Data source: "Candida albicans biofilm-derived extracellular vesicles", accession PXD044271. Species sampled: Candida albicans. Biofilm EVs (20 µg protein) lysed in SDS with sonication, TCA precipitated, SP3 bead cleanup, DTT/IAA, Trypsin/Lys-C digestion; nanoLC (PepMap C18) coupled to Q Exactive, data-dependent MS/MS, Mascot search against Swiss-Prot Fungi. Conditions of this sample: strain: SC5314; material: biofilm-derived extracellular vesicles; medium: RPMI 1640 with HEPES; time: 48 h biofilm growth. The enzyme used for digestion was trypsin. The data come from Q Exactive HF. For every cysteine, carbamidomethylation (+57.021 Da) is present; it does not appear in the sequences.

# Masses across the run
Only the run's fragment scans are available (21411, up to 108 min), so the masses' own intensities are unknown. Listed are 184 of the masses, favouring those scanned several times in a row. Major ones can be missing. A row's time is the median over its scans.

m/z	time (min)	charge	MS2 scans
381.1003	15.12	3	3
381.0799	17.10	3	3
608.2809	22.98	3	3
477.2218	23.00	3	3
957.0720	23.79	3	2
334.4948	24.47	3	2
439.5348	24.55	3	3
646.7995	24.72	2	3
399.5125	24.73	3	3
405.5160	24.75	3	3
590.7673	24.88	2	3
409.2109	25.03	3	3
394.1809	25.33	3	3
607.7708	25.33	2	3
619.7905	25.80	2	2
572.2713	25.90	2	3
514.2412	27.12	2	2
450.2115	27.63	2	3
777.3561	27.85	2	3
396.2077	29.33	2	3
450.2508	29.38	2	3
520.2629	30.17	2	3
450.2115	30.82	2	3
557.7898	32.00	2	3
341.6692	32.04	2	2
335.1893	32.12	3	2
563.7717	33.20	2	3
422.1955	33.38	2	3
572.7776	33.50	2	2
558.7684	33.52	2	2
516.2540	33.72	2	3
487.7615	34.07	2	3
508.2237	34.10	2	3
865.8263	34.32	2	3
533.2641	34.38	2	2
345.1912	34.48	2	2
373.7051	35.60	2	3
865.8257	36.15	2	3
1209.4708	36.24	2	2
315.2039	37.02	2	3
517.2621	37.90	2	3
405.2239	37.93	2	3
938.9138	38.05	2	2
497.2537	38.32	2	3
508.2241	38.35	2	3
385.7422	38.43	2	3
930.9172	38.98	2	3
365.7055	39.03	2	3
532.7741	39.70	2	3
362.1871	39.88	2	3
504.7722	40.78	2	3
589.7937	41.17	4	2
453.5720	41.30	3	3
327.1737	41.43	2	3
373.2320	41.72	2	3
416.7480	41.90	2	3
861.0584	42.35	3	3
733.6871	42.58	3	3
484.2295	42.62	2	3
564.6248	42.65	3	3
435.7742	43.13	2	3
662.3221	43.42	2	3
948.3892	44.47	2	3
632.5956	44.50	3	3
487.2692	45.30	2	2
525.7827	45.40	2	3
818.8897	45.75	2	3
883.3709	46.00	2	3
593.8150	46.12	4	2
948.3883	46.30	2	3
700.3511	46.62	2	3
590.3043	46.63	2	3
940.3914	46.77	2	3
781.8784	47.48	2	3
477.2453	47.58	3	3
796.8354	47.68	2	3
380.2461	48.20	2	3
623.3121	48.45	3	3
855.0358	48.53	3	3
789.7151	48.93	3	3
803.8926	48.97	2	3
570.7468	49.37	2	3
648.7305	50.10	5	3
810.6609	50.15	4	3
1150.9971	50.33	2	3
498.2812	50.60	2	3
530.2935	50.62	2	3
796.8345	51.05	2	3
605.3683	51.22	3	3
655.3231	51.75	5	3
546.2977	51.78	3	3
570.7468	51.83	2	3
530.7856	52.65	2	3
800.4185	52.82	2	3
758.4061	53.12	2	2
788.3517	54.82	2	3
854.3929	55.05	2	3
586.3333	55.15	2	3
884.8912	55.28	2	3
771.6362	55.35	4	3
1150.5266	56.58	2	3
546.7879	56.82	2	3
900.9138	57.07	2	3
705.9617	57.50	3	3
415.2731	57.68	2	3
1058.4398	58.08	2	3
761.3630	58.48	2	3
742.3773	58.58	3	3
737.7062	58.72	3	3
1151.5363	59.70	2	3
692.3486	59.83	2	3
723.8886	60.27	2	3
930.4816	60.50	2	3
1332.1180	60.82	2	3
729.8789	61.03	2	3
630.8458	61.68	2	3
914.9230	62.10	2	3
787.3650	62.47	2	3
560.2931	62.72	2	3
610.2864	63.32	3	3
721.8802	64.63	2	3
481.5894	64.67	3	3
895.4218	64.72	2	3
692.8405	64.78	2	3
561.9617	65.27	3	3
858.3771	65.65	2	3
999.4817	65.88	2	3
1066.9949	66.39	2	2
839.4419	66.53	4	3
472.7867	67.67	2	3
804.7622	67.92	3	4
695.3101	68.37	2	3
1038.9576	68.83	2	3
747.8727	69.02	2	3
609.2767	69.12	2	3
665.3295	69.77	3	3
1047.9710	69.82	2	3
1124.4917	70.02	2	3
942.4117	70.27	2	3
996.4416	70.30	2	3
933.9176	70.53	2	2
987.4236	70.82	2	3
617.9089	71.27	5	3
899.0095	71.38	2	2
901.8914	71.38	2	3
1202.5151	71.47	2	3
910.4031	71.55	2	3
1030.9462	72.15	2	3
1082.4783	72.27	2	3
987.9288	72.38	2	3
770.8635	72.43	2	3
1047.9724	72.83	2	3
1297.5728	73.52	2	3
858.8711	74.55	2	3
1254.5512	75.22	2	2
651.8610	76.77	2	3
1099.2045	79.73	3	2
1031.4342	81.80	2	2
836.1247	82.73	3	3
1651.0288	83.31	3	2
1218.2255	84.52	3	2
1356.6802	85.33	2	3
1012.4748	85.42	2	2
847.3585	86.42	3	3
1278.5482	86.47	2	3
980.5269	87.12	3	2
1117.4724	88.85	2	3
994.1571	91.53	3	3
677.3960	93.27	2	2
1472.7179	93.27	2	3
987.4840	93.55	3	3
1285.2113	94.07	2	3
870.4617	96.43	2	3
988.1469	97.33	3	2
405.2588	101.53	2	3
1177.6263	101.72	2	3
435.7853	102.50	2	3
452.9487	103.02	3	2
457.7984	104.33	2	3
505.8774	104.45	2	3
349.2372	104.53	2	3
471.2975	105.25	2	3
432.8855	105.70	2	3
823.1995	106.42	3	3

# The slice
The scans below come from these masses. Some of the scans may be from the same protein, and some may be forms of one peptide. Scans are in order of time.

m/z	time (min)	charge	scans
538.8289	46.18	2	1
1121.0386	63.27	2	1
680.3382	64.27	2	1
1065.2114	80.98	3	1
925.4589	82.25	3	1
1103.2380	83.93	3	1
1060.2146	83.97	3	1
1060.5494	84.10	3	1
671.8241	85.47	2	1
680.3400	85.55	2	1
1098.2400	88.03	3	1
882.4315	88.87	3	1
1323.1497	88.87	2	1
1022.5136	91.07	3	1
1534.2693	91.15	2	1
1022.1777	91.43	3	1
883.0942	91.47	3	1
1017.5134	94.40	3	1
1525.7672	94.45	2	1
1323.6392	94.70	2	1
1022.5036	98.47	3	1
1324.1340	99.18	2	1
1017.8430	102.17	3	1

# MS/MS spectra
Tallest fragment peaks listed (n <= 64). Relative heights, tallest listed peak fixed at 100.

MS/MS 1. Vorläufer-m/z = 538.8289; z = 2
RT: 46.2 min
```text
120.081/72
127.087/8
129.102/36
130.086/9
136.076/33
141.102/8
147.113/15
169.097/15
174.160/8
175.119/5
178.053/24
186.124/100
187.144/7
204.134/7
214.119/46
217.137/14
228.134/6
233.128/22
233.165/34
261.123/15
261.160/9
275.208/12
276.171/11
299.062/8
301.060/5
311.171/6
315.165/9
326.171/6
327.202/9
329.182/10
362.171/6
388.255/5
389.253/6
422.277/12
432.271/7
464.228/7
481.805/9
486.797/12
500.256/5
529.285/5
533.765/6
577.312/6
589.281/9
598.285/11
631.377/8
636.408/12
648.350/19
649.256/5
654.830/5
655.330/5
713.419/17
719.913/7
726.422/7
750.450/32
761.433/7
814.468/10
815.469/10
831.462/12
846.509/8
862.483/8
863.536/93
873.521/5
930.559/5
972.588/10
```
Top candidate: NVLNTIFKK
Reliability: 99%
Alternative assignments: n/a
Protein: Glucan 1,3-beta-glucosidase (XOG1, P29717)
Assignments:
120.08	imm F
129.10	y(1)-H2O+
130.09	y(1)-NH3+
147.11	y(1)+
186.12	a(2)+
214.12	b(2)+
228.13	LN internal
233.17	IF-CO internal
261.16	IF internal
275.21	y(2)+
276.17	FK internal
311.17	LNT-H2O internal
327.20	b(3)+
329.18	LNT internal
389.25	IFK internal
422.28	y(3)+
432.27	y(7)++
481.81	y(8)++
636.41	y(5)+
750.45	y(6)+
846.51	y(7)-NH3+
863.54	y(7)+

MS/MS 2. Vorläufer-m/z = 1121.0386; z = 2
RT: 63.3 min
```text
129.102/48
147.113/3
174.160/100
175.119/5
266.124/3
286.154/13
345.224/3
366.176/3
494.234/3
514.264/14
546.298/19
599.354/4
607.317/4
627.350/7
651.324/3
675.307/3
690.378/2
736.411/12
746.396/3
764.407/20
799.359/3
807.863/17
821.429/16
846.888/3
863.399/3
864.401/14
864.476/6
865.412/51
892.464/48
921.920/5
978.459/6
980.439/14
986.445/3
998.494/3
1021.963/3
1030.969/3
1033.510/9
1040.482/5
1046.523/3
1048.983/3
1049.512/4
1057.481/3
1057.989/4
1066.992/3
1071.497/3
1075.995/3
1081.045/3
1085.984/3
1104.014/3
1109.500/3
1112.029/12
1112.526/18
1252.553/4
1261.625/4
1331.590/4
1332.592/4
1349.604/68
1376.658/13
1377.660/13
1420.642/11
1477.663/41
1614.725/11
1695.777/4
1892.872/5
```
Top candidate: VWIDLHGAPGSQN[Deamidated]GFDNSGLR
Reliability: 99%
Alternative assignments: n/a
Protein: Glucan 1,3-beta-glucosidase (XOG1, P29717)
Assignments:
175.12	y(1)+
266.12	HGA internal
286.15	b(2)+
345.22	y(3)+
366.18	DLH internal
514.26	b(4)+
546.30	y(5)+
599.35	a(5)+
627.35	b(5)+
675.31	y(13)++
736.41	a(6)+
746.40	b(6)-H2O+
764.41	b(6)+
799.36	y(16)-NH3++
807.86	y(16)++
821.43	b(7)+
864.40	y(17)++
864.48	a(8)+
865.41	y(8)+
892.46	b(8)+
921.92	y(18)++
978.46	y(19)++
980.44	y(9)+
1071.50	y(20)++
1112.03	parent-H2O++
1112.53	parent-NH3++
1252.55	y(12)+
1261.63	b(12)+
1331.59	y(13)-H2O+
1332.59	y(13)-H2O+ iso1
1349.60	y(13)+
1376.66	b(13)+
1377.66	b(13)+ iso1
1420.64	y(14)+
1477.66	y(15)+
1614.73	y(16)+
1695.78	b(16)+

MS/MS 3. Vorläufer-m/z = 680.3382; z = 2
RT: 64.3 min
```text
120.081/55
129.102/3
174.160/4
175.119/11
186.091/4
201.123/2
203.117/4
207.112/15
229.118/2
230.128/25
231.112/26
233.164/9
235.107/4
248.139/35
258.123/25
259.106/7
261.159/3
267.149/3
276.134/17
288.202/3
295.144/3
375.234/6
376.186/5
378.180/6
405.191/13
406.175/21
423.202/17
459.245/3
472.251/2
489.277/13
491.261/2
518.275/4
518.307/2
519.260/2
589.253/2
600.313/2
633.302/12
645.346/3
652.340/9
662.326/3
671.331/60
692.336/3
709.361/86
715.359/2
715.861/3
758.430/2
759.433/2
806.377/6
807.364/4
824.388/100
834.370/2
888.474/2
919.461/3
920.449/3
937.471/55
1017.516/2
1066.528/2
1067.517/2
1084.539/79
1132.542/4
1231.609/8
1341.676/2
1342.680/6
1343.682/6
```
Top candidate: QFFLDGYNSLR
Reliability: 99%
Alternative assignments: n/a
Protein: Glucan 1,3-beta-glucosidase (XOG1, P29717)
Assignments:
120.08	imm F
175.12	y(1)+
201.12	SL internal
229.12	LD internal
233.16	FL-CO internal
248.14	a(2)+
258.12	b(2)-H2O+
259.11	b(2)-NH3+
261.16	FL internal
267.15	FF-CO internal
276.13	b(2)+
288.20	y(2)+
295.14	FF internal
375.23	y(3)+
376.19	FLD internal
405.19	b(3)-H2O+
406.18	b(3)-NH3+
423.20	b(3)+
472.25	y(4)-NH3+
489.28	y(4)+
518.28	b(4)-H2O+
519.26	b(4)-NH3+
633.30	b(5)-H2O+
652.34	y(5)+
671.33	parent-H2O++
692.34	y(6)-NH3+
709.36	y(6)+
806.38	y(7)-H2O+
807.36	y(7)-NH3+
824.39	y(7)+
919.46	y(8)-H2O+
920.45	y(8)-NH3+
937.47	y(8)+
1066.53	y(9)-H2O+
1067.52	y(9)-NH3+
1084.54	y(9)+
1231.61	y(10)+

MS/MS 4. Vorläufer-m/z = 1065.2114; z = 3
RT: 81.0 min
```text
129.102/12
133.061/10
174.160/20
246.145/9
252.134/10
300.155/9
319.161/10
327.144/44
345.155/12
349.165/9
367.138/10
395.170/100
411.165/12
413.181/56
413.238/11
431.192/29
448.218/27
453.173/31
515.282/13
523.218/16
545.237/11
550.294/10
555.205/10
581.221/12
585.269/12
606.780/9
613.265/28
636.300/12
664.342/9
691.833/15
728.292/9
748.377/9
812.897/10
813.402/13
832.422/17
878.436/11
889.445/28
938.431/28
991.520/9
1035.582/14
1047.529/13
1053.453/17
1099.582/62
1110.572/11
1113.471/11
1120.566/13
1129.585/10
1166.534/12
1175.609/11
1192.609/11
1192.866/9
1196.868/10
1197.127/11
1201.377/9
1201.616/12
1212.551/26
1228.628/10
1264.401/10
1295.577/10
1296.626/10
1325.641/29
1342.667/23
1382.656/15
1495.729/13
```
Top candidate: KYGGNEYSDVVIGIELLNEPLGPVLNM[Oxidation]DK selected as M+1
Reliability: 90%
Alternative assignments: n/a
Protein: Glucan 1,3-beta-glucosidase (XOG1, P29717)
Assignments:
129.10	y(1)-H2O+
300.16	GIE internal
413.24	IGIE internal
523.22	y(4)+
550.29	y(10)++
606.78	b(11)++
636.30	y(5)+
691.83	b(13)++
748.38	b(14)++
812.90	b(15)++
813.40	b(15)++ iso1
832.42	y(7)+
889.45	y(8)+
1035.58	y(10)-CH4SO+
1047.53	b(19)++
1099.58	y(10)+
1212.55	b(11)+
1228.63	y(11)+
1325.64	b(12)+
1342.67	y(12)+
1382.66	b(13)+
1495.73	b(14)+

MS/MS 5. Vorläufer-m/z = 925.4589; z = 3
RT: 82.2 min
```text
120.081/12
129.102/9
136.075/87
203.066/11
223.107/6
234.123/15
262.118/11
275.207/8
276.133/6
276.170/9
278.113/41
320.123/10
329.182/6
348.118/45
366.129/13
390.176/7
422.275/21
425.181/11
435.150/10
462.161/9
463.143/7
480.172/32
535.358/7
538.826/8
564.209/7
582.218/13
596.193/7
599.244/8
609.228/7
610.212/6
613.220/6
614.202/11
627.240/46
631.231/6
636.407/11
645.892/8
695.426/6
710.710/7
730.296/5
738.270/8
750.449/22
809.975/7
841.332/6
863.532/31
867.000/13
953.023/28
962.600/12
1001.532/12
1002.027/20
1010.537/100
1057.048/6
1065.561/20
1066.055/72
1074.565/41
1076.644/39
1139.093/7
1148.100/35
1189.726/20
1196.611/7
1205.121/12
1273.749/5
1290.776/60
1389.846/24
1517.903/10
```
Relative to scan 1, the neutral mass is about 1697.71 Da heavier. Recurring here: that scan's y(2)+, y(3)+, y(5)+, y(6)+ and y(7)+.
Top candidate: DSYNFQN[Deamidated]GDNTQVTLNVLNTIFKK
Reliability: 99%
Alternative assignments: n/a
Protein: Glucan 1,3-beta-glucosidase (XOG1, P29717)
Assignments:
120.08	imm F
129.10	y(1)-H2O+
136.08	imm Y
203.07	b(2)+
234.12	NF-CO internal
262.12	NF internal
275.21	y(2)+
276.13	FQ internal
276.17	FK internal
278.11	YN internal
329.18	TQV internal
348.12	b(3)-H2O+
366.13	b(3)+
390.18	NFQ internal
422.28	y(3)+
425.18	YNF internal
462.16	b(4)-H2O+
463.14	b(4)-NH3+
480.17	b(4)+
535.36	y(4)+
538.83	y(9)++
599.24	a(5)+
609.23	b(5)-H2O+
610.21	b(5)-NH3+
627.24	b(5)+
636.41	y(5)+
645.89	y(11)++
695.43	y(12)++
738.27	b(6)-NH3+
750.45	y(6)+
809.98	y(14)++
863.53	y(7)+
867.00	y(15)++
953.02	y(17)++
962.60	y(8)+
1001.53	y(18)-H2O++
1002.03	y(18)-NH3++
1010.54	y(18)++
1065.56	y(19)-H2O++
1066.06	y(19)-NH3++
1074.57	y(19)++
1076.64	y(9)+
1139.09	y(20)-H2O++
1148.10	y(20)++
1189.73	y(10)+
1196.61	y(21)-NH3++
1205.12	y(21)++
1273.75	y(11)-NH3+
1290.78	y(11)+
1389.85	y(12)+
1517.90	y(13)+

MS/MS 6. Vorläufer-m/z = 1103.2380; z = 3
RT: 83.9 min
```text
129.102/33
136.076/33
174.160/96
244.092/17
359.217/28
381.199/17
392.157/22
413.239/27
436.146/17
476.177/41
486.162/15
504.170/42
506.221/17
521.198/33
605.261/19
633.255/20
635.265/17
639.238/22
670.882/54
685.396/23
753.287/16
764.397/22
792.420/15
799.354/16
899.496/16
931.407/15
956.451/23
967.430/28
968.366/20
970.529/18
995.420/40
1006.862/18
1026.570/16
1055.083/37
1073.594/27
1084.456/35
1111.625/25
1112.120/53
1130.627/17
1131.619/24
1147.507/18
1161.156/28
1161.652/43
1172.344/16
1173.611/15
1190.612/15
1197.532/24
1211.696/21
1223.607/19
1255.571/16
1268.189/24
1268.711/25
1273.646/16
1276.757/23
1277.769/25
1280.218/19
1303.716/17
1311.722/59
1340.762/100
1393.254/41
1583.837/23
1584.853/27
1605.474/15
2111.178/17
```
Top candidate: YGGNEYSDVVIGIELLNEPLGPVLNM[Oxidation]DKLK selected as M+2
Reliability: 90%
Alternative assignments: n/a
Protein: Glucan 1,3-beta-glucosidase (XOG1, P29717)
Assignments:
129.10	y(1)-H2O+
136.08	imm Y
244.09	NE internal
392.16	b(4)+
413.24	IGIE internal
504.17	b(5)-NH3+
521.20	b(5)+
670.88	y(12)++
753.29	b(7)-H2O+
764.40	y(6)+
792.42	y(14)++
968.37	b(9)-NH3+
1026.57	y(18)++
1055.08	y(19)++
1073.59	y(9)+
1084.46	b(10)+
1111.63	y(20)++
1112.12	y(20)++ iso1
1130.63	y(10)+
1161.16	y(21)++
1161.65	y(21)++ iso1
1197.53	b(11)+
1268.19	y(23)++
1276.76	y(12)-CH4SO+
1277.77	y(12)-CH4SO+ iso1
1311.72	y(24)++
1340.76	y(12)+
1393.25	y(25)++
1583.84	y(14)+
1584.85	y(14)+ iso1

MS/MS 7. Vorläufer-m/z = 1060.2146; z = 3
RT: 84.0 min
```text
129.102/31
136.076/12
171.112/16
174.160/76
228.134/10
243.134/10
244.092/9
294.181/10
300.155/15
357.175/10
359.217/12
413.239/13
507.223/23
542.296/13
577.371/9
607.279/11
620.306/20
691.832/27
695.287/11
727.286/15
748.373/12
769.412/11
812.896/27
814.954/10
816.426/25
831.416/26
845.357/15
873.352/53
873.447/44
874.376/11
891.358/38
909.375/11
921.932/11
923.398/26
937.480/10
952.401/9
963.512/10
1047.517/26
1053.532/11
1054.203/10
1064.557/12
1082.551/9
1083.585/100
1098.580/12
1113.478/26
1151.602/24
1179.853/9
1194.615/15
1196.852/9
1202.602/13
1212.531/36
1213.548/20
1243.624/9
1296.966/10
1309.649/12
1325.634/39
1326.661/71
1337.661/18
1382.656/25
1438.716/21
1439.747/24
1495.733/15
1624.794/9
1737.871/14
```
Top candidate: KYGGNEYSDVVIGIELLNEPLGPVLNMDK selected as M+2
Reliability: 90%
Alternative assignments: n/a
Protein: Glucan 1,3-beta-glucosidase (XOG1, P29717)
Assignments:
129.10	y(1)-H2O+
136.08	imm Y
171.11	IG internal
228.13	LN internal
243.13	IE internal
244.09	NE internal
300.16	GIE internal
357.18	LNE internal
413.24	IGIE internal
507.22	y(4)+
542.30	y(10)++
577.37	PLGPVL internal
620.31	y(5)+
691.83	b(13)++
748.37	b(14)++
812.90	b(15)++
816.43	y(7)+
873.45	y(8)+
1047.52	b(19)++
1053.53	parent-H2O+++
1083.59	y(10)+
1113.48	b(10)+
1194.62	y(11)-H2O+
1309.65	y(12)-NH3+
1325.63	b(12)+
1326.66	y(12)+
1382.66	b(13)+
1439.75	y(13)+
1495.73	b(14)+
1624.79	b(15)+
1737.87	b(16)+

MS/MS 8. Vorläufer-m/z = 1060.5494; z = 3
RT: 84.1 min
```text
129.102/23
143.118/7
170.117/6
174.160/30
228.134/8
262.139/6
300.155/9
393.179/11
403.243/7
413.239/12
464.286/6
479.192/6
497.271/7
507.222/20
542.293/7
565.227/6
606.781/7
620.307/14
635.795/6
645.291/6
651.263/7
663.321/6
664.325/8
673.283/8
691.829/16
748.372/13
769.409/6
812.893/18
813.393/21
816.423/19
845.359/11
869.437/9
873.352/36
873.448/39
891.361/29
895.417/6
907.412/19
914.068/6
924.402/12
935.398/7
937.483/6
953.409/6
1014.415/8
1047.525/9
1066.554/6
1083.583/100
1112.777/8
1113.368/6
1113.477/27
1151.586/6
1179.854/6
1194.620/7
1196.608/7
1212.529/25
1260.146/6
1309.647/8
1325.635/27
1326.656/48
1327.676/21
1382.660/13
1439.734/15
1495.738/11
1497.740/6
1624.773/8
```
Top candidate: KYGGNEYSDVVIGIELLNEPLGPVLNMDK selected as M+3
Reliability: 99%
Alternative assignments: n/a
Protein: Glucan 1,3-beta-glucosidase (XOG1, P29717)
Assignments:
129.10	y(1)-H2O+
228.13	LN internal
262.14	y(2)+
300.16	GIE internal
393.18	y(3)+
413.24	IGIE internal
464.29	PLGPV internal
507.22	y(4)+
542.29	y(10)++
606.78	b(11)++
620.31	y(5)+
663.32	b(12)++
691.83	b(13)++
748.37	b(14)++
812.89	b(15)++
813.39	b(15)++ iso1
816.42	y(7)+
869.44	b(16)++
873.45	y(8)+
1014.42	b(9)+
1047.53	b(19)++
1066.55	y(10)-NH3+
1083.58	y(10)+
1113.48	b(10)+
1194.62	y(11)-H2O+
1309.65	y(12)-NH3+
1325.64	b(12)+
1326.66	y(12)+
1382.66	b(13)+
1495.74	b(14)+
1624.77	b(15)+

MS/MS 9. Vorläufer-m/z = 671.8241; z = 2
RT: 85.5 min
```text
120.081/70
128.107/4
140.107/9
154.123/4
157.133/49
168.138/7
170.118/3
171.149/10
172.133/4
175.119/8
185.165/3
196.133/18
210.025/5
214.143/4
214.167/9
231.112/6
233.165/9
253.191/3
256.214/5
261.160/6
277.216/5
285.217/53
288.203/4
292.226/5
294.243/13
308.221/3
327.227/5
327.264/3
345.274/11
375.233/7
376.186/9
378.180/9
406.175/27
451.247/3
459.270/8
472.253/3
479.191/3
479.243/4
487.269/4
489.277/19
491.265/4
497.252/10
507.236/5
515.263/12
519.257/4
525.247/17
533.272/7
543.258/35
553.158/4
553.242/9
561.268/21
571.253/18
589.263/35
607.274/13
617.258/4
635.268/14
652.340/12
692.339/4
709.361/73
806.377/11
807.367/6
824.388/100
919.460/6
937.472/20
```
Against scan 3, the neutral mass is about 17.03 Da lighter. Recurring here: that scan's y(1)+, y(2)+, y(3)+, y(4)+, y(5)+, y(6)+, y(7)+ and y(8)+. Moved by the same mass: that scan's b(3)+ to 406.18.
Top candidate: [Gln->pyro-Glu]-QFFLDGYNSLR
Reliability: 99%
Alternative assignments: n/a
Protein: Glucan 1,3-beta-glucosidase (XOG1, P29717)
Assignments:
120.08	imm F
175.12	y(1)+
231.11	a(2)+
233.17	FL-CO internal
261.16	FL internal
288.20	y(2)+
375.23	y(3)+
376.19	FLD internal
378.18	a(3)+
406.18	b(3)+
472.25	y(4)-NH3+
489.28	y(4)+
491.27	a(4)+
519.26	b(4)+
617.26	b(5)-NH3+
652.34	y(5)+
692.34	y(6)-NH3+
709.36	y(6)+
806.38	y(7)-H2O+
807.37	y(7)-NH3+
824.39	y(7)+
919.46	y(8)-H2O+
937.47	y(8)+

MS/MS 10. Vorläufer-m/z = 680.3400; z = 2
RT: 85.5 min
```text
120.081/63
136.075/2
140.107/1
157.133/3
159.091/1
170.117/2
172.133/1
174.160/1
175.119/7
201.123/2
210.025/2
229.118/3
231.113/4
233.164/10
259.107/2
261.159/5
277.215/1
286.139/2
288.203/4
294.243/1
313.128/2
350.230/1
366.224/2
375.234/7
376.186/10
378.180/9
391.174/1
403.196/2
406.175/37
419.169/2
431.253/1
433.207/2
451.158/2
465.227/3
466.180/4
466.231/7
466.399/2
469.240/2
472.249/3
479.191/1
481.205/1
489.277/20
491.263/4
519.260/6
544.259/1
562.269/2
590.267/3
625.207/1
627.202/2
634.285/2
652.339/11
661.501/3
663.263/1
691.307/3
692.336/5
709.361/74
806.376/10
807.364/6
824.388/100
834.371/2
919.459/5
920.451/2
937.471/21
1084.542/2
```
Same precursor as scan 3, but 21 min later. The peaks in common include scan 3's y(2)+, y(3)+, y(4)+, y(5)+, y(6)+, y(7)+, y(8)+ and y(9)+.
Top candidate: QFFLDGYNSLR
Reliability: 99%
Alternative assignments: n/a
Protein: Glucan 1,3-beta-glucosidase (XOG1, P29717)
Assignments:
120.08	imm F
136.08	imm Y
175.12	y(1)+
201.12	SL internal
229.12	LD internal
233.16	FL-CO internal
259.11	b(2)-NH3+
261.16	FL internal
286.14	LDG internal
288.20	y(2)+
375.23	y(3)+
376.19	FLD internal
406.18	b(3)-NH3+
433.21	FLDG internal
469.24	y(8)++
472.25	y(4)-NH3+
489.28	y(4)+
519.26	b(4)-NH3+
634.29	b(5)-NH3+
652.34	y(5)+
691.31	b(6)-NH3+
692.34	y(6)-NH3+
709.36	y(6)+
806.38	y(7)-H2O+
807.36	y(7)-NH3+
824.39	y(7)+
919.46	y(8)-H2O+
920.45	y(8)-NH3+
937.47	y(8)+
1084.54	y(9)+

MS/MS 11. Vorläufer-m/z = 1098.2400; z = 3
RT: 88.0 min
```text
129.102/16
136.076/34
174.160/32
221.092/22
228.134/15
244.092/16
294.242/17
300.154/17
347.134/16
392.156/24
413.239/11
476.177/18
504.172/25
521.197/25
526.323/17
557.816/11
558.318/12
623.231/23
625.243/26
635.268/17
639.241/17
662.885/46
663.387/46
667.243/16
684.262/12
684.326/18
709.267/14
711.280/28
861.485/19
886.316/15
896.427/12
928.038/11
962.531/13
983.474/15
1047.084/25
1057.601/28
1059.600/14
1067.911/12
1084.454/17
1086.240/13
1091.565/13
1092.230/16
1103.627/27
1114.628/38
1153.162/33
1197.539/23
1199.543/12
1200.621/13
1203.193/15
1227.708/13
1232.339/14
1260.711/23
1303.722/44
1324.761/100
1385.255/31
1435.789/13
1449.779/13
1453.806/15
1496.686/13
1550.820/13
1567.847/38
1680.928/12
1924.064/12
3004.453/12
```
Top candidate: YGGNEYSDVVIGIELLNEPLGPVLNMDKLK selected as M+3
Reliability: 99%
Alternative assignments: n/a
Protein: Glucan 1,3-beta-glucosidase (XOG1, P29717)
Assignments:
129.10	y(1)-H2O+
136.08	imm Y
221.09	b(2)+
228.13	LN internal
244.09	NE internal
300.15	GIE internal
392.16	b(4)+
413.24	IGIE internal
504.17	b(5)-NH3+
521.20	b(5)+
557.82	y(10)++
558.32	y(10)++ iso1
662.89	y(12)++
663.39	y(12)++ iso1
684.26	b(6)+
861.49	y(7)+
886.32	b(8)+
1047.08	y(19)++
1057.60	y(9)+
1084.45	b(10)+
1091.57	parent-NH3+++
1103.63	y(20)++
1114.63	y(10)+
1153.16	y(21)++
1197.54	b(11)+
1227.71	y(11)+
1303.72	y(24)++
1324.76	y(12)+
1385.26	y(25)++
1435.79	y(13)-H2O+
1449.78	y(26)++
1453.81	y(13)+
1496.69	b(14)+
1550.82	y(14)-NH3+
1567.85	y(14)+
1680.93	y(15)+

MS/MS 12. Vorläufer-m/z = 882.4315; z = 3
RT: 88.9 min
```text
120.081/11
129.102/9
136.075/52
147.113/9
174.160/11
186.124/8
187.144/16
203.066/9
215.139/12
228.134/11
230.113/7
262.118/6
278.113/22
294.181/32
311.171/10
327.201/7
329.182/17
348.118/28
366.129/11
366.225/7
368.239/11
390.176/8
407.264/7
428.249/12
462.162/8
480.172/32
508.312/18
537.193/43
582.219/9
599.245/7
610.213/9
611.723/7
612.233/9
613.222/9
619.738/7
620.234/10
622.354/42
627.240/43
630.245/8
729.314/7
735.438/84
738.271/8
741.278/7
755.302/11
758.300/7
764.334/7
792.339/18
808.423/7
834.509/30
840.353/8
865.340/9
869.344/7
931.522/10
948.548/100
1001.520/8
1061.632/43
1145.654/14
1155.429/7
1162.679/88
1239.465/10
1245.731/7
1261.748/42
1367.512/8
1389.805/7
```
Compared with scan 5, the neutral mass is about 129.08 Da lighter. The peaks in common include scan 5's b(2)+, b(3)+, b(4)+ and b(5)+.
Top candidate: DSYNFQNGDNTQVTLNVLNTIFK
Reliability: 99%
Alternative assignments: n/a
Protein: Glucan 1,3-beta-glucosidase (XOG1, P29717)
Assignments:
120.08	imm F
129.10	y(1)-H2O+
136.08	imm Y
147.11	y(1)+
187.14	TL-CO internal
203.07	b(2)+
215.14	TL internal
228.13	QV internal
230.11	TQ internal
262.12	NF internal
278.11	YN internal
294.18	y(2)+
311.17	TQV-H2O internal
327.20	LNV internal
329.18	TQV internal
348.12	b(3)-H2O+
366.13	b(3)+
390.18	NFQ internal
407.26	y(3)+
428.25	VTLN internal
462.16	b(4)-H2O+
480.17	b(4)+
508.31	y(4)+
599.25	a(5)+
610.21	b(5)-NH3+
622.35	y(5)+
627.24	b(5)+
735.44	y(6)+
738.27	b(6)-NH3+
755.30	b(6)+
834.51	y(7)+
869.34	b(7)+
931.52	y(8)-NH3+
948.55	y(8)+
1001.52	y(18)-NH3++
1061.63	y(9)+
1145.65	y(10)-NH3+
1155.43	b(10)+
1162.68	y(10)+
1261.75	y(11)+
1367.51	b(12)-NH3+
1389.81	y(12)+

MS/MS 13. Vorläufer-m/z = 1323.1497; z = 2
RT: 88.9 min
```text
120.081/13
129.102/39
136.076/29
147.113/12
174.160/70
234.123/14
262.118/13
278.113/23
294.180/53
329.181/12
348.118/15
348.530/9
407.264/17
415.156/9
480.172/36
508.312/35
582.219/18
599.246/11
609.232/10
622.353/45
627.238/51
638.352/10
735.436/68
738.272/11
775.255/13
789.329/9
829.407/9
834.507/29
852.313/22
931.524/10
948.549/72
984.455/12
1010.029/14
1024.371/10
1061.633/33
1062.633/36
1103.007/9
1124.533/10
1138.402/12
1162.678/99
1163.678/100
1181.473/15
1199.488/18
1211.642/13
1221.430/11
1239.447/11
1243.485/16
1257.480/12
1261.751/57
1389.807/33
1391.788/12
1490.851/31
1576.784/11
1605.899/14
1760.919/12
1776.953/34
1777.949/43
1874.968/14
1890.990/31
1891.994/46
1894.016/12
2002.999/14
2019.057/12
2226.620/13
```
The same neutral mass as scan 12, at another charge and at about the same time. The peaks in common include that scan's y(5)+, y(6)+, y(7)+, y(8)+, y(9)+, y(10)+, y(11)+ and y(12)+.
Top candidate: DSYNFQNGDNTQVTLNVLNTIFK
Reliability: 99%
Alternative assignments: n/a
Protein: Glucan 1,3-beta-glucosidase (XOG1, P29717)
Assignments:
120.08	imm F
129.10	y(1)-H2O+
136.08	imm Y
147.11	y(1)+
234.12	NF-CO internal
262.12	NF internal
278.11	YN internal
294.18	y(2)+
329.18	TQV internal
348.12	b(3)-H2O+
407.26	y(3)+
415.16	QNGD internal
480.17	b(4)+
508.31	y(4)+
599.25	a(5)+
609.23	b(5)-H2O+
622.35	y(5)+
627.24	b(5)+
735.44	y(6)+
738.27	b(6)-NH3+
834.51	y(7)+
852.31	b(7)-NH3+
931.52	y(8)-NH3+
948.55	y(8)+
1010.03	y(18)++
1024.37	b(9)-NH3+
1061.63	y(9)+
1062.63	y(9)+ iso1
1138.40	b(10)-NH3+
1162.68	y(10)+
1163.68	y(10)+ iso1
1239.45	b(11)-NH3+
1261.75	y(11)+
1389.81	y(12)+
1490.85	y(13)+
1776.95	y(16)+
1777.95	y(16)+ iso1
1890.99	y(17)+
1891.99	y(17)+ iso1
2019.06	y(18)+

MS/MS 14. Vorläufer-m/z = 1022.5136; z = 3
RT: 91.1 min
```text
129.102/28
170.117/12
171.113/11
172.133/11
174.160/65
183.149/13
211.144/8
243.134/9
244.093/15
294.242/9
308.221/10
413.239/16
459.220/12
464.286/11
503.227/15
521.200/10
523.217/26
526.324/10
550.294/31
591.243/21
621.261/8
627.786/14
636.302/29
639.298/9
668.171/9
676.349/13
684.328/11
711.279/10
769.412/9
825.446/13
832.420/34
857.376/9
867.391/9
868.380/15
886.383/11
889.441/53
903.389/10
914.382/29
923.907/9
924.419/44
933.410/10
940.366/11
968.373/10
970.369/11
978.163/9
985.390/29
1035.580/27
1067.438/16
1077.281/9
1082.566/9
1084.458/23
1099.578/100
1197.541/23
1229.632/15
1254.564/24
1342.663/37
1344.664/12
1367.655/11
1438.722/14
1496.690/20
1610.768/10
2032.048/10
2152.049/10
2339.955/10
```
Top candidate: YGGNEYSDVVIGIELLNEPLGPVLNM[Oxidation]DK selected as M+1
Reliability: 90%
Alternative assignments: n/a
Protein: Glucan 1,3-beta-glucosidase (XOG1, P29717)
Assignments:
129.10	y(1)-H2O+
171.11	IG internal
183.15	PL-CO internal
211.14	PL internal
243.13	IE internal
244.09	NE internal
413.24	IGIE internal
459.22	y(4)-CH4SO+
464.29	PLGPV internal
521.20	b(5)+
523.22	y(4)+
550.29	y(10)++
636.30	y(5)+
825.45	y(8)-CH4SO+
832.42	y(7)+
889.44	y(8)+
985.39	b(9)+
1035.58	y(10)-CH4SO+
1067.44	b(10)-NH3+
1084.46	b(10)+
1099.58	y(10)+
1197.54	b(11)+
1254.56	b(12)+
1342.66	y(12)+
1367.66	b(13)+
1438.72	y(13)-NH3+
1496.69	b(14)+

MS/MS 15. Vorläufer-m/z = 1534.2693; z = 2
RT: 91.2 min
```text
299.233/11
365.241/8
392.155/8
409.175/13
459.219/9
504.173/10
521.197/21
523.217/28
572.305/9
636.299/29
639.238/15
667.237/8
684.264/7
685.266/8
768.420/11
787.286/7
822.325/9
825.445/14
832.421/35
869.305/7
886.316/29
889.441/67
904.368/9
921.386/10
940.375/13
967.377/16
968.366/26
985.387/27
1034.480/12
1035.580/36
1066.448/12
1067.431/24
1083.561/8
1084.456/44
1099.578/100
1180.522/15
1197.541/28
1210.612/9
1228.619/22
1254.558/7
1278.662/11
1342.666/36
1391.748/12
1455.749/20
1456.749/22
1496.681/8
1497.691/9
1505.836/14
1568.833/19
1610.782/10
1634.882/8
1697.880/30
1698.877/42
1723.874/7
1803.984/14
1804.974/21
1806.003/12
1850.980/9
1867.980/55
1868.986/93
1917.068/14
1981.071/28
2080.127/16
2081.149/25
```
Top candidate: YGGNEYSDVVIGIELLNEPLGPVLNM[Oxidation]DK selected as M+3
Reliability: 99%
Alternative assignments: n/a
Protein: Glucan 1,3-beta-glucosidase (XOG1, P29717)
Assignments:
392.16	b(4)+
409.18	y(3)+
459.22	y(4)-CH4SO+
504.17	b(5)-NH3+
521.20	b(5)+
523.22	y(4)+
572.31	y(5)-CH4SO+
636.30	y(5)+
667.24	b(6)-NH3+
684.26	b(6)+
685.27	b(6)+ iso1
768.42	y(7)-CH4SO+
825.45	y(8)-CH4SO+
832.42	y(7)+
886.32	b(8)+
889.44	y(8)+
967.38	b(9)-H2O+
968.37	b(9)-NH3+
985.39	b(9)+
1035.58	y(10)-CH4SO+
1066.45	b(10)-H2O+
1067.43	b(10)-NH3+
1084.46	b(10)+
1099.58	y(10)+
1180.52	b(11)-NH3+
1197.54	b(11)+
1210.61	y(11)-H2O+
1228.62	y(11)+
1254.56	b(12)+
1278.66	y(12)-CH4SO+
1342.67	y(12)+
1391.75	y(13)-CH4SO+
1455.75	y(13)+
1456.75	y(13)+ iso1
1496.68	b(14)+
1497.69	b(14)+ iso1
1568.83	y(14)+
1697.88	y(15)+
1698.88	y(15)+ iso1
1803.98	y(17)-CH4SO+
1804.97	y(17)-CH4SO+ iso1
1867.98	y(17)+
1868.99	y(17)+ iso1
1917.07	y(18)-CH4SO+
1981.07	y(18)+
2080.13	y(19)+

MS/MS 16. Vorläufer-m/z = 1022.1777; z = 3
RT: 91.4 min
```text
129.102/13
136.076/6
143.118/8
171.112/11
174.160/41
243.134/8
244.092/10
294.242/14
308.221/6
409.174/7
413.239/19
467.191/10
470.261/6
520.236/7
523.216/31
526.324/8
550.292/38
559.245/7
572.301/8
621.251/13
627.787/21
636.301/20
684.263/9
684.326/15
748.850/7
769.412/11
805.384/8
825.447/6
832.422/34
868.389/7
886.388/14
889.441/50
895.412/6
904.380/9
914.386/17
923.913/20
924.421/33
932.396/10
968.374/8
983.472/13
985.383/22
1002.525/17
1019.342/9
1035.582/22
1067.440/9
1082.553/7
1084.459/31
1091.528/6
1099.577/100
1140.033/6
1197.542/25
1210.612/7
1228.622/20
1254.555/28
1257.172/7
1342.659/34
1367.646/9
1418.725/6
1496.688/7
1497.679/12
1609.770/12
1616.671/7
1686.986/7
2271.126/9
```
Top candidate: YGGNEYSDVVIGIELLNEPLGPVLNM[Oxidation]DK
Reliability: 99%
Alternative assignments: n/a
Protein: Glucan 1,3-beta-glucosidase (XOG1, P29717)
Assignments:
129.10	y(1)-H2O+
136.08	imm Y
143.12	IG-CO internal
171.11	IG internal
243.13	IE internal
244.09	NE internal
409.17	y(3)+
413.24	IGIE internal
470.26	ELLN internal
523.22	y(4)+
550.29	y(10)++
572.30	y(5)-CH4SO+
636.30	y(5)+
684.26	b(6)+
825.45	y(8)-CH4SO+
832.42	y(7)+
889.44	y(8)+
985.38	b(9)+
1002.53	y(9)+
1035.58	y(10)-CH4SO+
1082.55	y(10)-NH3+
1084.46	b(10)+
1099.58	y(10)+
1197.54	b(11)+
1210.61	y(11)-H2O+
1228.62	y(11)+
1254.56	b(12)+
1342.66	y(12)+
1367.65	b(13)+
1496.69	b(14)+
1497.68	b(14)+ iso1
1609.77	b(15)+

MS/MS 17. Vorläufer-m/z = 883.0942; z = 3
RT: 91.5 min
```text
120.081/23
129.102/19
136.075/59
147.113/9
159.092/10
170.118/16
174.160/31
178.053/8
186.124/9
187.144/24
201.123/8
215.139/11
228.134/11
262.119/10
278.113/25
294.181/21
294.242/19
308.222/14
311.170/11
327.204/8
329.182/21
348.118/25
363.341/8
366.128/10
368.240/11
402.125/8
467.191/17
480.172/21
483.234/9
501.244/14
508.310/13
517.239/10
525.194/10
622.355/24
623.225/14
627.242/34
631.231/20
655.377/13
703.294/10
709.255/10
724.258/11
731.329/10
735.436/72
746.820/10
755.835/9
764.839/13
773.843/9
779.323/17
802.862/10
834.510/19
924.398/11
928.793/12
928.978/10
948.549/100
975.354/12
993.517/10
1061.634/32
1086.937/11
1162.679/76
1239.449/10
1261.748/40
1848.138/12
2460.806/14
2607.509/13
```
Top candidate: DSYNFQN[Deamidated]GDNTQVTLNVLNTIFK selected as M+1
Reliability: 70%
Alternative assignments: DSYNFQNGDN[Deamidated]TQVTLNVLNTIFK selected as M+1, 15%; another sequence or form, 15%
Protein: Glucan 1,3-beta-glucosidase (XOG1, P29717)
Assignments (first sequence):
120.08	imm F
129.10	y(1)-H2O+
136.08	imm Y
147.11	y(1)+
187.14	TL-CO internal
201.12	VT internal
215.14	TL internal
228.13	QV internal
262.12	NF internal
278.11	YN internal
294.18	y(2)+
311.17	TQV-H2O internal
327.20	LNV internal
329.18	TQV internal
348.12	b(3)-H2O+
366.13	b(3)+
402.13	N[Deamidated]GDN internal
480.17	b(4)+
508.31	y(4)+
622.36	y(5)+
627.24	b(5)+
735.44	y(6)+
834.51	y(7)+
948.55	y(8)+
1061.63	y(9)+
1162.68	y(10)+
1239.45	b(11)-H2O+
1261.75	y(11)+

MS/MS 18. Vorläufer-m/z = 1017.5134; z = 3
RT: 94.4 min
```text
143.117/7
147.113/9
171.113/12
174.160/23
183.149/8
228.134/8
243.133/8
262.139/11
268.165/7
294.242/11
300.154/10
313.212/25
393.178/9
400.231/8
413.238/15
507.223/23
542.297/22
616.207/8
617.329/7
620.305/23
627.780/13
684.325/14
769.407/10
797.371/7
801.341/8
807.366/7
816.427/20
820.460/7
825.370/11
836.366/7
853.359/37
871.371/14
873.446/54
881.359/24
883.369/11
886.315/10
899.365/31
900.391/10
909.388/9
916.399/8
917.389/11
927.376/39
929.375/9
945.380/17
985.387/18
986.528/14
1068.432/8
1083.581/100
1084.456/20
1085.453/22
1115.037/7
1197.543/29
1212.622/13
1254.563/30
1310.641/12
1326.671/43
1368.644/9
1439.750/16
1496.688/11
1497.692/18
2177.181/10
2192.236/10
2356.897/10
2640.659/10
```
Top candidate: YGGNEYSDVVIGIELLNEPLGPVLNMDK selected as M+2
Reliability: 99%
Alternative assignments: n/a
Protein: Glucan 1,3-beta-glucosidase (XOG1, P29717)
Assignments:
143.12	IG-CO internal
147.11	y(1)+
171.11	IG internal
228.13	LN internal
243.13	IE internal
262.14	y(2)+
268.17	PLG internal
300.15	GIE internal
393.18	y(3)+
413.24	IGIE internal
507.22	y(4)+
542.30	y(10)++
620.31	y(5)+
816.43	y(7)+
873.45	y(8)+
886.32	b(8)+
985.39	b(9)+
986.53	y(9)+
1083.58	y(10)+
1084.46	b(10)+
1085.45	b(10)+ iso1
1197.54	b(11)+
1212.62	y(11)+
1254.56	b(12)+
1326.67	y(12)+
1439.75	y(13)+
1496.69	b(14)+
1497.69	b(14)+ iso1

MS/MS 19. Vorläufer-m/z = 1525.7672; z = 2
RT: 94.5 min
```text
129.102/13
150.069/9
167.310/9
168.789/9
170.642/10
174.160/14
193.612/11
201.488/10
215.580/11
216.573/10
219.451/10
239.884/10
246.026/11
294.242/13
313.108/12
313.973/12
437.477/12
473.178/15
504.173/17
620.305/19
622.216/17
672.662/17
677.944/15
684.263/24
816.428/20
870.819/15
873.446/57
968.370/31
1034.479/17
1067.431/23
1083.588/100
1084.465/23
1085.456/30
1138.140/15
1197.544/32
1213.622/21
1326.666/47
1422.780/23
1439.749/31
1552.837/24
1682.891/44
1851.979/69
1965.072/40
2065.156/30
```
Top candidate: YGGNEYSDVVIGIELLNEPLGPVLNMDK selected as M+2
Reliability: 90%
Alternative assignments: n/a
Protein: Glucan 1,3-beta-glucosidase (XOG1, P29717)
Assignments:
129.10	y(1)-H2O+
504.17	b(5)-NH3+
620.31	y(5)+
684.26	b(6)+
816.43	y(7)+
873.45	y(8)+
968.37	b(9)-NH3+
1067.43	b(10)-NH3+
1083.59	y(10)+
1084.47	b(10)+
1197.54	b(11)+
1326.67	y(12)+
1439.75	y(13)+
1552.84	y(14)+
1851.98	y(17)+
1965.07	y(18)+

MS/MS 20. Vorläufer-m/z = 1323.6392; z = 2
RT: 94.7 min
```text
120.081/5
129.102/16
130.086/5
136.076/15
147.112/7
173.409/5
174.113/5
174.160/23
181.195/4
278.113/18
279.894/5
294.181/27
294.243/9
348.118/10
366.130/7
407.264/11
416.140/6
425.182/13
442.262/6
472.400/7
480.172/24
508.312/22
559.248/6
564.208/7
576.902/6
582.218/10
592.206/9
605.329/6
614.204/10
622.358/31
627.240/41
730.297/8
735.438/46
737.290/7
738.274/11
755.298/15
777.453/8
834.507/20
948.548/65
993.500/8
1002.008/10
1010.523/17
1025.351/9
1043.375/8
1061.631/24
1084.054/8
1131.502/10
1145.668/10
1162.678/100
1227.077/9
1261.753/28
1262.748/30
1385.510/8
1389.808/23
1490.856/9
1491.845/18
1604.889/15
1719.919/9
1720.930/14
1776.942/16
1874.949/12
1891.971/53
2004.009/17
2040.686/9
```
Compared with scan 13, the neutral mass is about 0.98 Da heavier. Shared peaks include scan 13's y(7)+, y(8)+, y(9)+, y(10)+, y(11)+, y(12)+, y(13)+ and y(16)+. Moved by the same mass, divided by the ion's charge: scan 13's y(17)+ to 1891.97, y(18)++ to 1010.52.
Top candidate: DSYNFQN[Deamidated]GDNTQVTLNVLNTIFK
Reliability: 98%
Alternative assignments: n/a
Protein: Glucan 1,3-beta-glucosidase (XOG1, P29717)
Assignments:
120.08	imm F
129.10	y(1)-H2O+
130.09	y(1)-NH3+
136.08	imm Y
147.11	y(1)+
278.11	YN internal
294.18	y(2)+
348.12	b(3)-H2O+
366.13	b(3)+
407.26	y(3)+
416.14	QN[Deamidated]GD internal
425.18	YNF internal
442.26	QVTL internal
480.17	b(4)+
508.31	y(4)+
605.33	y(5)-NH3+
622.36	y(5)+
627.24	b(5)+
735.44	y(6)+
737.29	b(6)-H2O+
738.27	b(6)-NH3+
755.30	b(6)+
834.51	y(7)+
948.55	y(8)+
1002.01	y(18)-NH3++
1010.52	y(18)++
1025.35	b(9)-NH3+
1061.63	y(9)+
1084.05	y(19)++
1162.68	y(10)+
1261.75	y(11)+
1262.75	y(11)+ iso1
1385.51	b(12)+
1389.81	y(12)+
1490.86	y(13)+
1604.89	y(14)+
1719.92	y(15)+
1720.93	y(15)+ iso1
1776.94	y(16)+
1874.95	y(17)-NH3+
1891.97	y(17)+

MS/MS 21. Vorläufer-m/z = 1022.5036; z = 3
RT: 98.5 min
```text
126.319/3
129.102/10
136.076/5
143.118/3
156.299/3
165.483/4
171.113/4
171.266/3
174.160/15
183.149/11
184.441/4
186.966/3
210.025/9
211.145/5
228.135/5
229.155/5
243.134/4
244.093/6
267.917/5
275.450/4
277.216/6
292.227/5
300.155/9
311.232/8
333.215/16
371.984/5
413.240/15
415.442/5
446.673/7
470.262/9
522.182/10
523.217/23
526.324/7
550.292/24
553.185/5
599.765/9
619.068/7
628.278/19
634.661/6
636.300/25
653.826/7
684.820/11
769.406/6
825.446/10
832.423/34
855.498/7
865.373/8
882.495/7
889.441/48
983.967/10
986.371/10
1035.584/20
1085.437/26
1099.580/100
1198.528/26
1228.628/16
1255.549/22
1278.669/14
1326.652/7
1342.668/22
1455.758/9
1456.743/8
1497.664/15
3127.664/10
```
Compared with scan 16, this peptide measures about 0.98 Da heavier. Shared peaks include that scan's y(4)+, y(5)+, y(7)+, y(8)+, y(10)+, y(10)++, y(11)+ and y(12)+. Moved by the same mass: scan 16's b(9)+ to 986.37, b(10)+ to 1085.44, b(11)+ to 1198.53, b(12)+ to 1255.55, b(14)+ to 1497.66.
Top candidate: YGGN[Deamidated]EYSDVVIGIELLNEPLGPVLNM[Oxidation]DK
Reliability: 90%
Alternative assignments: n/a
Protein: Glucan 1,3-beta-glucosidase (XOG1, P29717)
Assignments:
129.10	y(1)-H2O+
136.08	imm Y
143.12	IG-CO internal
171.11	IG internal
183.15	PL-CO internal
211.15	PL internal
228.14	LN internal
243.13	IE internal
244.09	NE internal
300.16	GIE internal
413.24	IGIE internal
470.26	ELLN internal
522.18	b(5)+
523.22	y(4)+
550.29	y(10)++
636.30	y(5)+
825.45	y(8)-CH4SO+
832.42	y(7)+
889.44	y(8)+
986.37	b(9)+
1035.58	y(10)-CH4SO+
1085.44	b(10)+
1099.58	y(10)+
1198.53	b(11)+
1228.63	y(11)+
1255.55	b(12)+
1278.67	y(12)-CH4SO+
1342.67	y(12)+
1455.76	y(13)+
1497.66	b(14)+

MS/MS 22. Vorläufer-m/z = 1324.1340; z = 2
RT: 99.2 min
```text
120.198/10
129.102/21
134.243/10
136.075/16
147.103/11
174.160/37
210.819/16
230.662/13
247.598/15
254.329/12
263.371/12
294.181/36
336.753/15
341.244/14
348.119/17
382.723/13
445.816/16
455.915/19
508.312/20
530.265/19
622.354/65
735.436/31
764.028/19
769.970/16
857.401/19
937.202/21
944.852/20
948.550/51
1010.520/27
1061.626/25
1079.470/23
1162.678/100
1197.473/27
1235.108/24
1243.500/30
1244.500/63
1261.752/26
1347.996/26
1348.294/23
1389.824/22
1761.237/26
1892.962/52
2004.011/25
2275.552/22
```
Top candidate: DSYNFQN[Deamidated]GDNTQVTLNVLNTIFK selected as M+1
Reliability: 70%
Alternative assignments: DSYNFQNGDN[Deamidated]TQVTLNVLNTIFK selected as M+1, 10%; DSYN[Deamidated]FQNGDNTQVTLNVLNTIFK selected as M+1, 5%; another sequence or form, 15%
Protein: Glucan 1,3-beta-glucosidase (XOG1, P29717)
Assignments (first sequence):
129.10	y(1)-H2O+
136.08	imm Y
294.18	y(2)+
348.12	b(3)-H2O+
508.31	y(4)+
622.35	y(5)+
735.44	y(6)+
948.55	y(8)+
1010.52	y(18)++
1061.63	y(9)+
1162.68	y(10)+
1261.75	y(11)+

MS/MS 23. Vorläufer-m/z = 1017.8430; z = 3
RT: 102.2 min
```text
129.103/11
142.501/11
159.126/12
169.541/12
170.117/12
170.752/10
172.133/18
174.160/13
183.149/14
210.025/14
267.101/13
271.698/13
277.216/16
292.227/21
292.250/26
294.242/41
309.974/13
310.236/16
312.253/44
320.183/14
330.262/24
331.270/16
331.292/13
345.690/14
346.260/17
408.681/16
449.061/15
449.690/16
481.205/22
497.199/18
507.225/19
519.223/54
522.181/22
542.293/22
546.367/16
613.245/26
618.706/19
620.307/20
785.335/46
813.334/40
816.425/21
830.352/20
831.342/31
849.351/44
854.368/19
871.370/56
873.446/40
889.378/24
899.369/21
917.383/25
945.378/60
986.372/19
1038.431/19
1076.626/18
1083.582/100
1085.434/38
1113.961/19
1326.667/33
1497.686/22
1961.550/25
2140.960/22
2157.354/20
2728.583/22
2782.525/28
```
Top candidate: YGGN[Deamidated]EYSDVVIGIELLNEPLGPVLNMDK selected as M+2
Reliability: 90%
Alternative assignments: n/a
Protein: Glucan 1,3-beta-glucosidase (XOG1, P29717)
Assignments:
129.10	y(1)-H2O+
507.23	y(4)+
522.18	b(5)+
542.29	y(10)++
620.31	y(5)+
816.43	y(7)+
873.45	y(8)+
986.37	b(9)+
1083.58	y(10)+
1085.43	b(10)+
1326.67	y(12)+

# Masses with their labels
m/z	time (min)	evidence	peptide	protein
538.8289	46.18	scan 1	NVLNTIFKK	XOG1
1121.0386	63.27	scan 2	VWIDLHGAPGSQN[Deamidated]GFDNSGLR	XOG1
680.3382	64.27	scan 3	QFFLDGYNSLR	XOG1
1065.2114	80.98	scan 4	KYGGNEYSDVVIGIELLNEPLGPVLNM[Oxidation]DK selected as M+1	XOG1
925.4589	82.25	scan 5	DSYNFQN[Deamidated]GDNTQVTLNVLNTIFKK	XOG1
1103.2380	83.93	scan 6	YGGNEYSDVVIGIELLNEPLGPVLNM[Oxidation]DKLK selected as M+2	XOG1
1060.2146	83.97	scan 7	KYGGNEYSDVVIGIELLNEPLGPVLNMDK selected as M+2	XOG1
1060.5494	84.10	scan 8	KYGGNEYSDVVIGIELLNEPLGPVLNMDK selected as M+3	XOG1
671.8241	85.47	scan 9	[Gln->pyro-Glu]-QFFLDGYNSLR	XOG1
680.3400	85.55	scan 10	QFFLDGYNSLR	XOG1
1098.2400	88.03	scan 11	YGGNEYSDVVIGIELLNEPLGPVLNMDKLK selected as M+3	XOG1
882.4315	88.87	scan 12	DSYNFQNGDNTQVTLNVLNTIFK	XOG1
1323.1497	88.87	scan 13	DSYNFQNGDNTQVTLNVLNTIFK	XOG1
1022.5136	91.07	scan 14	YGGNEYSDVVIGIELLNEPLGPVLNM[Oxidation]DK selected as M+1	XOG1
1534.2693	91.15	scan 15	YGGNEYSDVVIGIELLNEPLGPVLNM[Oxidation]DK selected as M+3	XOG1
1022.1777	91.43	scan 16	YGGNEYSDVVIGIELLNEPLGPVLNM[Oxidation]DK	XOG1
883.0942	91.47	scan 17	DSYNFQN[Deamidated]GDNTQVTLNVLNTIFK selected as M+1 (uncertain)	XOG1
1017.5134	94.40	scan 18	YGGNEYSDVVIGIELLNEPLGPVLNMDK selected as M+2	XOG1
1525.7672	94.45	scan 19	YGGNEYSDVVIGIELLNEPLGPVLNMDK selected as M+2	XOG1
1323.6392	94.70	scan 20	DSYNFQN[Deamidated]GDNTQVTLNVLNTIFK	XOG1
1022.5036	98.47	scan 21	YGGN[Deamidated]EYSDVVIGIELLNEPLGPVLNM[Oxidation]DK	XOG1
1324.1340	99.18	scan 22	DSYNFQN[Deamidated]GDNTQVTLNVLNTIFK selected as M+1 (uncertain)	XOG1
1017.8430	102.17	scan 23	YGGN[Deamidated]EYSDVVIGIELLNEPLGPVLNMDK selected as M+2	XOG1

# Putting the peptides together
- Scans 1, 2, 3, 4, 5, 6, 7, 8, 9, 10, 11, 12, 13, 14, 15, 16, 17, 18, 19, 20, 21, 22 and 23: 8 peptides of Glucan 1,3-beta-glucosidase (XOG1, P29717). These scans cover residues 168-253 of its 438 residues.